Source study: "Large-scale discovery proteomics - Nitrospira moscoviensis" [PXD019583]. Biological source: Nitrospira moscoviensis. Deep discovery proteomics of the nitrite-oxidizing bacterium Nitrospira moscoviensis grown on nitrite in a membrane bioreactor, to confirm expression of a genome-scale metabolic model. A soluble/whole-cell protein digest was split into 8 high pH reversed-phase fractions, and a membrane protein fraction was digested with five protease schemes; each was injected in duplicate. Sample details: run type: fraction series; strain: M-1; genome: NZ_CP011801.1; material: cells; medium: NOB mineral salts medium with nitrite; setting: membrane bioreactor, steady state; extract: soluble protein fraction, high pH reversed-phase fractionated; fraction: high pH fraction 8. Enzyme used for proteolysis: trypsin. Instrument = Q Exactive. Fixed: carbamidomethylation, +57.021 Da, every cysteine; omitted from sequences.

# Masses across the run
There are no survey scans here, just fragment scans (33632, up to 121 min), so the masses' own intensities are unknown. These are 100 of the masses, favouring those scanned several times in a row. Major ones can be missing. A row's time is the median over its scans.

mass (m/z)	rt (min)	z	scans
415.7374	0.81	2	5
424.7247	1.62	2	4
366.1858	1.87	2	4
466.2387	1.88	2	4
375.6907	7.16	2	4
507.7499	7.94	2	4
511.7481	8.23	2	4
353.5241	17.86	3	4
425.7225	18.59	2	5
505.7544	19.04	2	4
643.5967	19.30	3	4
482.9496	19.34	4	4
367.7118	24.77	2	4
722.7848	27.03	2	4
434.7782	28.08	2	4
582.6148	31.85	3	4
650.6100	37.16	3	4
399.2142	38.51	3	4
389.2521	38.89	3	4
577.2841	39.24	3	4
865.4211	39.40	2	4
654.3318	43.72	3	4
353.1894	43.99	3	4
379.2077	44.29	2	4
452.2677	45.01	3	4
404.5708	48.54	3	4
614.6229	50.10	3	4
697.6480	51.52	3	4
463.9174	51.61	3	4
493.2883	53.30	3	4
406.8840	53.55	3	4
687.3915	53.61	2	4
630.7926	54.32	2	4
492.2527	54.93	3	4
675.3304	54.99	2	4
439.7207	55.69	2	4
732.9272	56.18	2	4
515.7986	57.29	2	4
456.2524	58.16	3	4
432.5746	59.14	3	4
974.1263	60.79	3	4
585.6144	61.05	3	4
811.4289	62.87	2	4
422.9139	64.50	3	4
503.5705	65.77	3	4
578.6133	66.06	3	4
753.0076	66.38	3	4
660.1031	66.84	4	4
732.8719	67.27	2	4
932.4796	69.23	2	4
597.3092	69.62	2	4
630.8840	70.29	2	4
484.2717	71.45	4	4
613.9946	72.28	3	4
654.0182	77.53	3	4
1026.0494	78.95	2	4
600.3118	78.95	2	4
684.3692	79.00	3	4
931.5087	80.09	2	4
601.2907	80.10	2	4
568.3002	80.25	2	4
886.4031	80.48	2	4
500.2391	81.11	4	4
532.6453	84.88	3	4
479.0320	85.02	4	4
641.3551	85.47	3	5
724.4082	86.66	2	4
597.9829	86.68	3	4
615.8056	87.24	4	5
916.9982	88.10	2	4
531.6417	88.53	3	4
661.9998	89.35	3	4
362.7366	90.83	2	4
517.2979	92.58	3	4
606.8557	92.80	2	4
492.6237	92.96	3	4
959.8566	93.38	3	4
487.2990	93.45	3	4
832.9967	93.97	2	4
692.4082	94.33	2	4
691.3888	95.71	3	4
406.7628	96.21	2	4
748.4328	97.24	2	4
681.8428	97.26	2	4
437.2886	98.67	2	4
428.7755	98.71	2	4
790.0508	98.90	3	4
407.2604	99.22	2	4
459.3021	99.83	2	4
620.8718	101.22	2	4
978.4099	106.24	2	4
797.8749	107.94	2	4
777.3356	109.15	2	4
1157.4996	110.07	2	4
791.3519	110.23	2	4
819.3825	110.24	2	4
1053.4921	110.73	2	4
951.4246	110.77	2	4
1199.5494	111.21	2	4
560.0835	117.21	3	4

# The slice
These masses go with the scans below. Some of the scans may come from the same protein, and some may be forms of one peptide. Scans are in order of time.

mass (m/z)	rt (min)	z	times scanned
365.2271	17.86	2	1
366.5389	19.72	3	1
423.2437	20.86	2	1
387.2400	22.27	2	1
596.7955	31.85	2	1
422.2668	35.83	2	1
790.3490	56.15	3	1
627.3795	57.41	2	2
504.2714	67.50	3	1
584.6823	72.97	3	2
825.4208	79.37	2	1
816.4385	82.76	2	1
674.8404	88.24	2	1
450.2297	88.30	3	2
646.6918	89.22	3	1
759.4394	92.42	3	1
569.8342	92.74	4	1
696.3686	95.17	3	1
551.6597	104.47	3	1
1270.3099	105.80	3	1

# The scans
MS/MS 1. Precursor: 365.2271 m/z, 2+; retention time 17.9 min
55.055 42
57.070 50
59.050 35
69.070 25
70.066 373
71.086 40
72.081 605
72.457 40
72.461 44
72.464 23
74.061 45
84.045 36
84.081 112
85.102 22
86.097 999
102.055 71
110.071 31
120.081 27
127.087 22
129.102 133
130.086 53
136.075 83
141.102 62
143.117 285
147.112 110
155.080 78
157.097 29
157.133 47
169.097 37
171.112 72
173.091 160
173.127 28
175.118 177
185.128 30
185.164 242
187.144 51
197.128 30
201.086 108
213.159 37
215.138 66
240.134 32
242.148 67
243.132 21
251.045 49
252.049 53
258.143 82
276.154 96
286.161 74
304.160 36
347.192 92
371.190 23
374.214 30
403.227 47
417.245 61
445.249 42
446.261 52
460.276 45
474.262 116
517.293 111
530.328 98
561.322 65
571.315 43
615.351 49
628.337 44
Annotated peaks:
147.112 → y1
276.154 → y2
446.261 → y4
517.293 → y5
213.159 → b2
129.102 → y1-H2O
130.086 → y1-NH3
258.143 → y2-H2O
185.164 → a2
242.148 → IAG internal
371.190 → AGLE internal
72.081 → immonium V
84.045 → immonium E-H2O
84.081 → immonium K-NH3
86.097 → immonium L/I
102.055 → immonium E
Top candidate: VIAGLEK (probable)
Source protein: ATP-dependent zinc metalloprotease FtsH (ftsH, A0A0K2GHB2)

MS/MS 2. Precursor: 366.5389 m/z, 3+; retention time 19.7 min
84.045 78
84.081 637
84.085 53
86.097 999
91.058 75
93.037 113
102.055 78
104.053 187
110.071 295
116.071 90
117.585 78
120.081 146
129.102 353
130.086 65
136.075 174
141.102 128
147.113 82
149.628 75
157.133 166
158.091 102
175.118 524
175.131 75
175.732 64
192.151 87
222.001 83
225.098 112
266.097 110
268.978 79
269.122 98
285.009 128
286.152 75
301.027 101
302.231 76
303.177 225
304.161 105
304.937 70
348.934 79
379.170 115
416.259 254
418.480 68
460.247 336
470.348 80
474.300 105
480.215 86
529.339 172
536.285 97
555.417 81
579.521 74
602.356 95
Annotated peaks:
175.118 → y1
303.177 → y2
416.259 → y3
529.339 → y4
225.098 → b2
158.091 → y1-NH3
286.152 → y2-NH3
379.170 → b4-H2O
480.215 → b5-H2O
84.045 → immonium Q-NH3
86.097 → immonium L/I
110.071 → immonium H
Top candidate: HSATTALLQR (confident)
Source protein: UvrABC system protein B (uvrB, A0A0K2GG86)

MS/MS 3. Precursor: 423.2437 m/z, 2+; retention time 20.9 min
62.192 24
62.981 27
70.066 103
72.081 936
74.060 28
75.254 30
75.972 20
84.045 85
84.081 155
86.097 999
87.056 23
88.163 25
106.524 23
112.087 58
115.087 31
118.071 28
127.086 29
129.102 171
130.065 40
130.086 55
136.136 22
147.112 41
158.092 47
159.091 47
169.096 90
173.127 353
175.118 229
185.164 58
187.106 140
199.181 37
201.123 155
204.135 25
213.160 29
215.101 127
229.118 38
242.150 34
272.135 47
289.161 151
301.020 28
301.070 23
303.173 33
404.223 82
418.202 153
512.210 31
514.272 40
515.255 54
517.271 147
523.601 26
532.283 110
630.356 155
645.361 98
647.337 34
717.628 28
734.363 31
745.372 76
Annotated peaks:
175.118 → y1
303.173 → y3
404.223 → y4
532.283 → y5
645.361 → y6
201.123 → b2
158.092 → y1-NH3
514.272 → y5-H2O
515.255 → y5-NH3
173.127 → a2
74.060 → immonium T
84.045 → immonium Q-NH3
86.097 → immonium L/I
112.087 → immonium R-NH3
Top candidate: SLIQTAGR (confident)
Source protein: UvrABC system protein B (uvrB, A0A0K2GG86)

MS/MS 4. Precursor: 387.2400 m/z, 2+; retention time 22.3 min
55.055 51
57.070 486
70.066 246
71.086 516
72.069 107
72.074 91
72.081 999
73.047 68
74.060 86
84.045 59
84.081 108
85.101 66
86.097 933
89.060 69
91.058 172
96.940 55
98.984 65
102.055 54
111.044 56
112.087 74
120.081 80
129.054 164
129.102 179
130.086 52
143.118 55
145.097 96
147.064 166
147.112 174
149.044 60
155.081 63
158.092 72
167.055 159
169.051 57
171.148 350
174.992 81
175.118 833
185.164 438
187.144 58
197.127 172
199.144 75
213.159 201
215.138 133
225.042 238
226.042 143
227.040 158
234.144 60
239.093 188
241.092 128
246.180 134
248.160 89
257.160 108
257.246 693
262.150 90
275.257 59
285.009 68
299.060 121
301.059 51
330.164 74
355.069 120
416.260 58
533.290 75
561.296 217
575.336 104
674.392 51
Annotated peaks:
147.112 → y1
246.180 → y2
575.336 → y5
199.144 → b2
129.102 → y1-H2O
130.086 → y1-NH3
171.148 → a2
330.164 → LTD internal
72.081 → immonium V
74.060 → immonium T
84.081 → immonium K-NH3
86.097 → immonium L/I
Top candidate: VVLTDVK (probable)
Source protein: BFN domain-containing protein (NITMOv2_1763, A0A0K2GB60)

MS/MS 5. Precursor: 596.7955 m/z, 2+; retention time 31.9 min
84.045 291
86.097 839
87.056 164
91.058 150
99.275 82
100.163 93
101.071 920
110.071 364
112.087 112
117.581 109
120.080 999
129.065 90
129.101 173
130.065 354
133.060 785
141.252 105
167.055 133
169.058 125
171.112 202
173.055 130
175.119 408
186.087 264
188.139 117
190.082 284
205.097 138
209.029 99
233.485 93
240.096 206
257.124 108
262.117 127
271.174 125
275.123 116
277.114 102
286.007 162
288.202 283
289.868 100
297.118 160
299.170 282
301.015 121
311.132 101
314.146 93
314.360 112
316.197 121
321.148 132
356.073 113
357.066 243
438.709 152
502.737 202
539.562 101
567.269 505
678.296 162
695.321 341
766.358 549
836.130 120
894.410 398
Annotated peaks:
175.119 → y1
567.269 → y5
695.321 → y6
766.358 → y7
894.410 → y8
171.112 → b2
299.170 → b3
678.296 → y6-NH3
271.174 → a3
257.124 → AQG internal
262.117 → GGF internal
314.146 → GQQ internal
84.045 → immonium Q-NH3
86.097 → immonium L/I
101.071 → immonium Q
112.087 → immonium R-NH3
120.080 → immonium F
Top candidate: LGQQAQGGFMR (confident)
Source protein: ATP-dependent zinc metalloprotease FtsH (ftsH, A0A0K2GHB2)

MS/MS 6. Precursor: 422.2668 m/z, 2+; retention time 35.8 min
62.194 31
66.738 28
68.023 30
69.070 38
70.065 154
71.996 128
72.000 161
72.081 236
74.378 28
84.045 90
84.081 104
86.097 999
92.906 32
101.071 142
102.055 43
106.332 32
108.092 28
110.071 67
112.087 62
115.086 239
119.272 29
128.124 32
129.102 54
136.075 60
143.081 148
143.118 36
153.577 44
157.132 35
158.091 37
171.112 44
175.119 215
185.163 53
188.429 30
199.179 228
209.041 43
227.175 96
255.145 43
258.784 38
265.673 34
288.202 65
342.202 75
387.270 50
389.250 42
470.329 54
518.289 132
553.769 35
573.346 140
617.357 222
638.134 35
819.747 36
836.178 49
Annotated peaks:
175.119 → y1
288.202 → y2
389.250 → y3
518.289 → y4
617.357 → y5
227.175 → b2
158.091 → y1-NH3
199.179 → a2
342.202 → LVE internal
72.081 → immonium V
84.045 → immonium E-H2O
86.097 → immonium L/I
102.055 → immonium E
112.087 → immonium R-NH3
Top candidate: ILVETIR (confident)
Source protein: Putative Undecaprenyl-phosphate galactose phosphotransferase RfbP (NITMOv2_3412, A0A0K2GG21)

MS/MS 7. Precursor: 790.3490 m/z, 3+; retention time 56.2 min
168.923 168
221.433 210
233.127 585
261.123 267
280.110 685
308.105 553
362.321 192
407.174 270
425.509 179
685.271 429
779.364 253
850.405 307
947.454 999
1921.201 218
Annotated peaks:
779.364 → y7
850.405 → y8
947.454 → y9
308.105 → b2
407.174 → b3
280.110 → a2
233.127 → PY-CO internal
261.123 → PY internal
685.271 → PNCQAN internal
Top candidate: CFVPNCQANPYAPAGTQSVCK (probable)
Source protein: Uncharacterized protein (NITMOv2_0925, A0A0K2G915)

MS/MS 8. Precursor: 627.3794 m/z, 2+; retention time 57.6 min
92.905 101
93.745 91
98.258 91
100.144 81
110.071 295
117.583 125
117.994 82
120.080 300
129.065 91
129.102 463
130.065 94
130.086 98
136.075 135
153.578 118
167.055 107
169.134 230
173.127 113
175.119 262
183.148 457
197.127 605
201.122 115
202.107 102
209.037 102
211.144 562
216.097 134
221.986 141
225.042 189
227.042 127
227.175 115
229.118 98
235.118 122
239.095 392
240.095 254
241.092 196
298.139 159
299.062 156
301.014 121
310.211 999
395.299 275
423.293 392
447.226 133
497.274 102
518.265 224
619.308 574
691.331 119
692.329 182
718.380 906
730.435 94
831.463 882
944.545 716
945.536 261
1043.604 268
Annotated peaks:
175.119 → y1
447.226 → y5
518.265 → y6
619.308 → y7
718.380 → y8
831.463 → y9
944.545 → y10
211.144 → b2
310.211 → b3
423.293 → b4
183.148 → a2
395.299 → a4
129.065 → GA internal
169.134 → PV-CO internal
173.127 → VT-CO internal
197.127 → PV internal
201.122 → VT internal
216.097 → ASG internal
227.175 → IL internal
Top candidate: LPVILVTASGGAR (confident)
Source protein: Acetyl-coenzyme A carboxylase carboxyl transferase subunit beta (accD, A0A0K2GA92)

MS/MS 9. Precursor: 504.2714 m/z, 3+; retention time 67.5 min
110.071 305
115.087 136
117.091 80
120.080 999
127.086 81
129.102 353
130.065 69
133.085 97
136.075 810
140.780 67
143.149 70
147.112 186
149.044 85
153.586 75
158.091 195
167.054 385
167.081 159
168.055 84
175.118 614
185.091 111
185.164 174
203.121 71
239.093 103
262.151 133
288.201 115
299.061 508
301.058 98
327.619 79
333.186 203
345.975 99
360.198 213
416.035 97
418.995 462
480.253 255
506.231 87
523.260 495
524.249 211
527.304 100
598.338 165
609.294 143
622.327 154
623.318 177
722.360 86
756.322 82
Annotated peaks: no assignments
Top candidate: no confident match

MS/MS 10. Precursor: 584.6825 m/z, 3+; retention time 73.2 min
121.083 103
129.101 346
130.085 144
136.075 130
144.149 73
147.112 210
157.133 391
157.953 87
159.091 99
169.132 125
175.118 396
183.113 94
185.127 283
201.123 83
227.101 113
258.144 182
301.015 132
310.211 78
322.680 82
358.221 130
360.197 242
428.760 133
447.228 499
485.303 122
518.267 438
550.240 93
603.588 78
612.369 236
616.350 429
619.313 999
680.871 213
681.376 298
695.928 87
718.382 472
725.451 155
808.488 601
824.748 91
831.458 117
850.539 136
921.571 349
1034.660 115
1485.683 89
Relative to scan 8, this peptide measures about 498.28 Da heavier. Shared peaks include that scan's y1, y5, y6, y7, y8 and y9. Moved by the same mass: scan 8's b3 to 808.488 (b8 here), b4 to 921.571 (b9 here).
Annotated peaks:
175.118 → y1
360.197 → y4
447.228 → y5
518.267 → y6
619.313 → y7
718.382 → y8
831.458 → y9
185.127 → b2
612.369 → b6
808.488 → b8
921.571 → b9
1034.660 → b10
157.133 → a2
183.113 → VT-H2O internal
201.123 → VT internal
310.211 → LPV internal
Top candidate: ALADKLPVILVTASGGAR (confident)
Source protein: Acetyl-coenzyme A carboxylase carboxyl transferase subunit beta (accD, A0A0K2GA92)

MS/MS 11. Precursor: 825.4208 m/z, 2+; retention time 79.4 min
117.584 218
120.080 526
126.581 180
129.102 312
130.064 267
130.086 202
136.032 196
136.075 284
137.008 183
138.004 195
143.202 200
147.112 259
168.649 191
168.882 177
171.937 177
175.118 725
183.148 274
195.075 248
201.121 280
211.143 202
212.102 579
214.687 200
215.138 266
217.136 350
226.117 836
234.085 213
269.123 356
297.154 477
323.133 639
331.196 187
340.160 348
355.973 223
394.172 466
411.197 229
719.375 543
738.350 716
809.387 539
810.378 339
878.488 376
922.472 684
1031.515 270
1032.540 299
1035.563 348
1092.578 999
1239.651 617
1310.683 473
Annotated peaks:
175.118 → y1
738.350 → y7
809.387 → y8
922.472 → y9
1035.563 → y10
1092.578 → y11
1239.651 → y12
1310.683 → y13
212.102 → b2
269.123 → b3
340.160 → b4
411.197 → b5
195.075 → b2-NH3
323.133 → b4-NH3
394.172 → b5-NH3
226.117 → PGA internal
297.154 → PGAA internal
120.080 → immonium F
Top candidate: NPGAAFGLLAGSSNAFR (confident)
Source protein: Lipoprotein signal peptidase (lspA, A0A0K2G8T8)

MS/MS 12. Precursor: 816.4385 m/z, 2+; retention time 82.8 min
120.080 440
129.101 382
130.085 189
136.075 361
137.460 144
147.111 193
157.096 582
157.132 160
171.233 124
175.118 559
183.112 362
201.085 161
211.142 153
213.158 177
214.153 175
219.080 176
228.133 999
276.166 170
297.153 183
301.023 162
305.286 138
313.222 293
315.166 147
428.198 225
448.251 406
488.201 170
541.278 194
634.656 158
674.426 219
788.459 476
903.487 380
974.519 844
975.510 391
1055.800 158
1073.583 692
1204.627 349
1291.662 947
Annotated peaks:
175.118 → y1
276.166 → y2
448.251 → y4
788.459 → y7
903.487 → y8
974.519 → y9
1073.583 → y10
1204.627 → y11
1291.662 → y12
157.096 → b2
228.133 → b3
541.278 → b6-H2O
129.101 → a2
213.158 → LV internal
219.080 → SM internal
Top candidate: VGAISMVADQLVTATR (confident)
Source protein: Citrate transporter-like domain-containing protein (NITMOv2_2433, A0A0K2GD10)

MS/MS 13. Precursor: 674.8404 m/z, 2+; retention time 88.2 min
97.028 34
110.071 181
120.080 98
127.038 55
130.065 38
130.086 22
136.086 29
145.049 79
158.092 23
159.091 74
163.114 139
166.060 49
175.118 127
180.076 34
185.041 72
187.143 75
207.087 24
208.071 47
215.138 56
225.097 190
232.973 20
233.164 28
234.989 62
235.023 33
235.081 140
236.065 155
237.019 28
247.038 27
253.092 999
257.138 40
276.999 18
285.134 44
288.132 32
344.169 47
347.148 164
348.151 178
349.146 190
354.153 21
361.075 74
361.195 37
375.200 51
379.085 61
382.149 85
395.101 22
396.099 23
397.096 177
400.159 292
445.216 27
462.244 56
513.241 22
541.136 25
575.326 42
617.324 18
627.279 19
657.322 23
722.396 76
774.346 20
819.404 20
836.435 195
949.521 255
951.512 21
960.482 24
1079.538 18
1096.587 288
Annotated peaks:
175.118 → y1
361.195 → y2
462.244 → y3
575.326 → y4
722.396 → y5
836.435 → y6
949.521 → y7
1096.587 → y8
617.324 → y9++
253.092 → b2
400.159 → b3
513.241 → b4
627.279 → b5
774.346 → b6
158.092 → y1-NH3
344.169 → y2-NH3
445.216 → y3-NH3
819.404 → y6-NH3
235.081 → b2-H2O
382.149 → b3-H2O
225.097 → a2
187.143 → LT-CO internal
215.138 → LT internal
257.138 → HF-CO internal
285.134 → HF internal
288.132 → TW internal
375.200 → FLN internal
110.071 → immonium H
120.080 → immonium F
159.091 → immonium W
Top candidate: DHFLNFLTWR (confident)
Source protein: Uncharacterized protein (NITMOv2_0925, A0A0K2G915)

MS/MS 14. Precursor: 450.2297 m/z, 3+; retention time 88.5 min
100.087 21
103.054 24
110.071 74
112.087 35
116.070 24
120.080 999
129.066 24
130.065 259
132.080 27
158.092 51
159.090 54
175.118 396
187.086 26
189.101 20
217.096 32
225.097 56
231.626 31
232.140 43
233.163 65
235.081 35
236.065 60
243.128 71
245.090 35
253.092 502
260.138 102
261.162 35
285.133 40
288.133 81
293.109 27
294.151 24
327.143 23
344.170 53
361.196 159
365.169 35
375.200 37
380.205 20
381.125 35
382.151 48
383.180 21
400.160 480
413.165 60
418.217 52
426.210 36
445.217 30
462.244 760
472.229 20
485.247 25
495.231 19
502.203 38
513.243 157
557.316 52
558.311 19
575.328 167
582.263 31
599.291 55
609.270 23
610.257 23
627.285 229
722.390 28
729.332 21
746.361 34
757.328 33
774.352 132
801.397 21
Same neutral mass as scan 13, at another charge and at about the same time. Shared peaks include that scan's b4, b5, b6, y1, y2, y3, y4 and y5.
Annotated peaks:
175.118 → y1
361.196 → y2
462.244 → y3
231.626 → y3++
575.328 → y4
722.390 → y5
253.092 → b2
400.160 → b3
513.243 → b4
627.285 → b5
774.352 → b6
158.092 → y1-NH3
344.170 → y2-NH3
445.217 → y3-NH3
557.316 → y4-H2O
235.081 → b2-H2O
382.151 → b3-H2O
495.231 → b4-H2O
609.270 → b5-H2O
610.257 → b5-NH3
757.328 → b6-NH3
225.097 → a2
485.247 → a4
599.291 → a5
746.361 → a6
260.138 → TW-CO internal
285.133 → HF internal
288.133 → TW internal
375.200 → FLN internal
110.071 → immonium H
112.087 → immonium R-NH3
120.080 → immonium F
159.090 → immonium W
Top candidate: DHFLNFLTWR (confident)
Source protein: Uncharacterized protein (NITMOv2_0925, A0A0K2G915)

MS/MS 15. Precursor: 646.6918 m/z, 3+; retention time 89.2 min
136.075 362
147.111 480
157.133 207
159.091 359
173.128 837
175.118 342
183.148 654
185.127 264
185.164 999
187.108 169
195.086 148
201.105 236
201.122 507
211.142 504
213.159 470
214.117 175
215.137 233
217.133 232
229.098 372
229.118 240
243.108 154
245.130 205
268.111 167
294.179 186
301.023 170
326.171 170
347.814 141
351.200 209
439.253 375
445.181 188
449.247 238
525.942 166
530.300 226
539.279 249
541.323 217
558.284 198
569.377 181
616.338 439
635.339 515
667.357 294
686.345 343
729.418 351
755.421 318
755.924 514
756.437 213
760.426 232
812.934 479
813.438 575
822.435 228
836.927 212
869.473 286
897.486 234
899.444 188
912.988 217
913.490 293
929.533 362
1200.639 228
Annotated peaks:
147.111 → y1
294.179 → y2
351.200 → y3
539.279 → y5
686.345 → y6
755.421 → y14++
812.934 → y15++
869.473 → y16++
912.988 → y17++
201.122 → b2
173.128 → a2
755.924 → y14++ M+1
813.438 → y15++ M+1
913.490 → y17++ M+1
Top candidate: LSIDSLRPSALVFSTGFK (confident)
Source protein: Putative Undecaprenyl-phosphate galactose phosphotransferase RfbP (NITMOv2_3412, A0A0K2GG21)

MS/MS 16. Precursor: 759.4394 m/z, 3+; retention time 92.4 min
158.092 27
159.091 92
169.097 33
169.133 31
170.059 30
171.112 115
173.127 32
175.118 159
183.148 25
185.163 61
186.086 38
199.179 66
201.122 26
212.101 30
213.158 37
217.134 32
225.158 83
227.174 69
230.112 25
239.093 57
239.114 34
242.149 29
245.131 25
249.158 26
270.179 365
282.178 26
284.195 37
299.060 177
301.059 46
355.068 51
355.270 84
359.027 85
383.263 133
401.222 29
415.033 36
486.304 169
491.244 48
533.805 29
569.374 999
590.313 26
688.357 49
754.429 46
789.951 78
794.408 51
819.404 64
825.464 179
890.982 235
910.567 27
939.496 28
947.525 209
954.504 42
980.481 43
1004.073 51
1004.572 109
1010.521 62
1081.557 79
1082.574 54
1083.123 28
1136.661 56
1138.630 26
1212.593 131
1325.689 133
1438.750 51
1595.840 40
Annotated peaks:
175.118 → y1
569.374 → y5
910.567 → y8
1136.661 → y10
754.429 → y13++
789.951 → y14++
825.464 → y15++
890.982 → y16++
947.525 → y17++
1004.073 → y18++
171.112 → b2
270.179 → b3
383.263 → b4
158.092 → y1-NH3
355.270 → a4
169.097 → PA internal
185.163 → VI-CO internal
199.179 → IL-CO internal
213.158 → VI internal
217.134 → LM-CO internal
227.174 → IL internal
245.131 → LM internal
282.178 → PAL internal
1004.572 → y18++ M+1
Top candidate: IGVILMAATNRPEILDPALLR (confident)
Source protein: ATP-dependent zinc metalloprotease FtsH (ftsH, A0A0K2GHB2)

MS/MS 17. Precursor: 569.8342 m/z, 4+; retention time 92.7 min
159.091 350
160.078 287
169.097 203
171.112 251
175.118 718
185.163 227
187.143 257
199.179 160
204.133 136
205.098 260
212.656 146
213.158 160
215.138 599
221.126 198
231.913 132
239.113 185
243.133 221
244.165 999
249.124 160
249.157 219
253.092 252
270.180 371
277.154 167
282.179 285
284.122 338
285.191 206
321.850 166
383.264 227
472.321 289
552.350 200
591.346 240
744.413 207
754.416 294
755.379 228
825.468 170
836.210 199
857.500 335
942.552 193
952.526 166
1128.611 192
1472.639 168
Same neutral mass as scan 16, at another charge and at about the same time. The peaks in common include scan 16's b2, b3, b4, y1 and y15++.
Annotated peaks:
175.118 → y1
472.321 → y4
285.191 → y5++
825.468 → y15++
171.112 → b2
270.180 → b3
383.264 → b4
552.350 → y5-NH3
282.179 → PAL internal
284.122 → DPA internal
Top candidate: IGVILMAATNRPEILDPALLR (probable)
Source protein: ATP-dependent zinc metalloprotease FtsH (ftsH, A0A0K2GHB2)

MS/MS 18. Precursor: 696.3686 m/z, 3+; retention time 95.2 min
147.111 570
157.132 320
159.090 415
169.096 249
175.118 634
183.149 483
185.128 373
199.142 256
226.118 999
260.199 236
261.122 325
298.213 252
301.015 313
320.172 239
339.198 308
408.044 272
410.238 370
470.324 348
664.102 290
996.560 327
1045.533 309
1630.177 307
Annotated peaks: no assignments
Top candidate: no reliable match

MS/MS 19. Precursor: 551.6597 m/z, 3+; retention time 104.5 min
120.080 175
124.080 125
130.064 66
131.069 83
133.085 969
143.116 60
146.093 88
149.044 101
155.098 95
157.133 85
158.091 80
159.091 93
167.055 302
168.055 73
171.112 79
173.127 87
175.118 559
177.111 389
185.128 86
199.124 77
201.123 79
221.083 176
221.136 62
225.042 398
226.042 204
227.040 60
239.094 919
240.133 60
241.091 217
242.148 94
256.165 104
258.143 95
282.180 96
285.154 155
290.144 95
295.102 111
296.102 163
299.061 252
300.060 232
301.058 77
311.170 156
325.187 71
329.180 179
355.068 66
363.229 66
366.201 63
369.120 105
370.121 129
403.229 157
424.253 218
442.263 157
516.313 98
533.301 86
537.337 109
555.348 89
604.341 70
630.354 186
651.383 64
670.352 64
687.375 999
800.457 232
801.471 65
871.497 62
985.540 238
Annotated peaks:
175.118 → y1
290.144 → y2
403.229 → y3
516.313 → y4
630.354 → y5
687.375 → y6
800.457 → y7
871.497 → y8
985.540 → y10
201.123 → b2
442.263 → b5
555.348 → b6
158.091 → y1-NH3
670.352 → y6-NH3
282.180 → b3-H2O
424.253 → b5-H2O
537.337 → b6-H2O
173.127 → a2
240.133 → SVA-H2O internal
242.148 → VAA internal
256.165 → AAI internal
258.143 → SVA internal
285.154 → IGN internal
329.180 → SVAA internal
Top candidate: ISVAAILGGAIGNLIDR (confident)
Source protein: Lipoprotein signal peptidase (lspA, A0A0K2G8T8)

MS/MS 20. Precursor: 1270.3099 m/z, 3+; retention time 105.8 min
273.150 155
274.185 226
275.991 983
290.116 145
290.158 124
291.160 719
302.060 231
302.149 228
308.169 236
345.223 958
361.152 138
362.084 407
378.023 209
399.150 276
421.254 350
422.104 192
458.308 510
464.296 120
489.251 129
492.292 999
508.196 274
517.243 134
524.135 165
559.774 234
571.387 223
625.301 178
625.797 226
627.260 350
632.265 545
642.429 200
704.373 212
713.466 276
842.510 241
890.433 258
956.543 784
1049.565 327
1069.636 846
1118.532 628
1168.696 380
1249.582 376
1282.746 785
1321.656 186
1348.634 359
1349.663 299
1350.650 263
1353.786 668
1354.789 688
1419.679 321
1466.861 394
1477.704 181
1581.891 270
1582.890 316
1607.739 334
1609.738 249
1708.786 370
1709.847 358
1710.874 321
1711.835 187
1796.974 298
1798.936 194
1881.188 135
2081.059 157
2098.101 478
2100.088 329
Annotated peaks:
274.185 → y2
345.223 → y3
458.308 → y4
571.387 → y5
642.429 → y6
713.466 → y7
842.510 → y8
956.543 → y9
1069.636 → y10
1168.696 → y11
1282.746 → y12
1353.786 → y13
1466.861 → y14
1581.891 → y15
1796.974 → y18
2098.101 → y21
1049.565 → y21++
308.169 → b3
421.254 → b4
492.292 → b5
704.373 → b7
890.433 → b9
1118.532 → b11
559.774 → b11++
1249.582 → b12
625.301 → b12++
1348.634 → b13
1419.679 → b14
1607.739 → b16
1708.786 → b17
290.158 → b3-H2O
1609.738 → b33-NH3++
464.296 → a5
290.116 → GMT internal
302.149 → MVA internal
361.152 → AGMT internal
399.150 → PDAD internal
627.260 → PDADLD internal
625.797 → b12++ M+1
1354.789 → y13 M+1
1582.890 → y15 M+1
Top candidate: HVALAPDADLDMVAGMTPGFSGADLANVINEAALLAVR with an M+3 precursor (confident)
Source protein: ATP-dependent zinc metalloprotease FtsH (ftsH, A0A0K2GHB2)

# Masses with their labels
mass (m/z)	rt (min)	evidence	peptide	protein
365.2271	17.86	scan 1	VIAGLEK	ftsH
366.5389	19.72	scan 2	HSATTALLQR	uvrB
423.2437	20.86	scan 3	SLIQTAGR	uvrB
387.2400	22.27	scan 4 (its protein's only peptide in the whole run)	VVLTDVK	BFN domain-containing protein (A0A0K2GB60) (rests on one peptide)
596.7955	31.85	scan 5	LGQQAQGGFMR	ftsH
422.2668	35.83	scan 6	ILVETIR	Putative Undecaprenyl-phosphate galactose phosphotransferase RfbP (A0A0K2GG21)
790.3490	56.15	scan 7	CFVPNCQANPYAPAGTQSVCK	Uncharacterized protein (A0A0K2G915)
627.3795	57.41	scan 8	LPVILVTASGGAR	accD
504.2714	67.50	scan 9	unknown	-
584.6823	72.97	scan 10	ALADKLPVILVTASGGAR	accD
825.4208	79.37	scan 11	NPGAAFGLLAGSSNAFR	lspA
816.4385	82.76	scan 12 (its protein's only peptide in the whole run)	VGAISMVADQLVTATR	Citrate transporter-like domain-containing protein (A0A0K2GD10) (rests on one peptide)
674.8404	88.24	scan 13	DHFLNFLTWR	Uncharacterized protein (A0A0K2G915)
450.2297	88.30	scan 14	DHFLNFLTWR	Uncharacterized protein (A0A0K2G915)
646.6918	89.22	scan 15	LSIDSLRPSALVFSTGFK	Putative Undecaprenyl-phosphate galactose phosphotransferase RfbP (A0A0K2GG21)
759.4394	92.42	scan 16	IGVILMAATNRPEILDPALLR	ftsH
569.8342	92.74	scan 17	IGVILMAATNRPEILDPALLR	ftsH
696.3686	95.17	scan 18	unknown	-
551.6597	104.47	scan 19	ISVAAILGGAIGNLIDR	lspA
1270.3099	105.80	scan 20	HVALAPDADLDMVAGMTPGFSGADLANVINEAALLAVR with an M+3 precursor	ftsH

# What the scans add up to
- Scans 1, 5, 16, 17 and 20: 4 peptides of ATP-dependent zinc metalloprotease FtsH (ftsH, A0A0K2GHB2). These scans cover residues 129-139, 294-314, 342-379 and 397-403 of its 601 residues.
- Scans 2 and 3: 2 peptides of UvrABC system protein B (uvrB, A0A0K2GG86). These scans cover residues 123-132 and 533-540 of its 665 residues.
- Scans 6 and 15: 2 peptides of Putative Undecaprenyl-phosphate galactose phosphotransferase RfbP (NITMOv2_3412, A0A0K2GG21). These scans cover residues 142-159 and 341-347 of its 356 residues.
- Scans 7, 13 and 14: 2 peptides of Uncharacterized protein (NITMOv2_0925, A0A0K2G915). These scans cover residues 6-36 of its 78 residues.
- Scans 8 and 10: 2 peptides of Acetyl-coenzyme A carboxylase carboxyl transferase subunit beta (accD, A0A0K2GA92). These scans cover residues 150-167 of its 278 residues.
- Scans 11 and 19: 2 peptides of Lipoprotein signal peptidase (lspA, A0A0K2G8T8). These scans cover residues 53-69 and 100-116 of its 178 residues.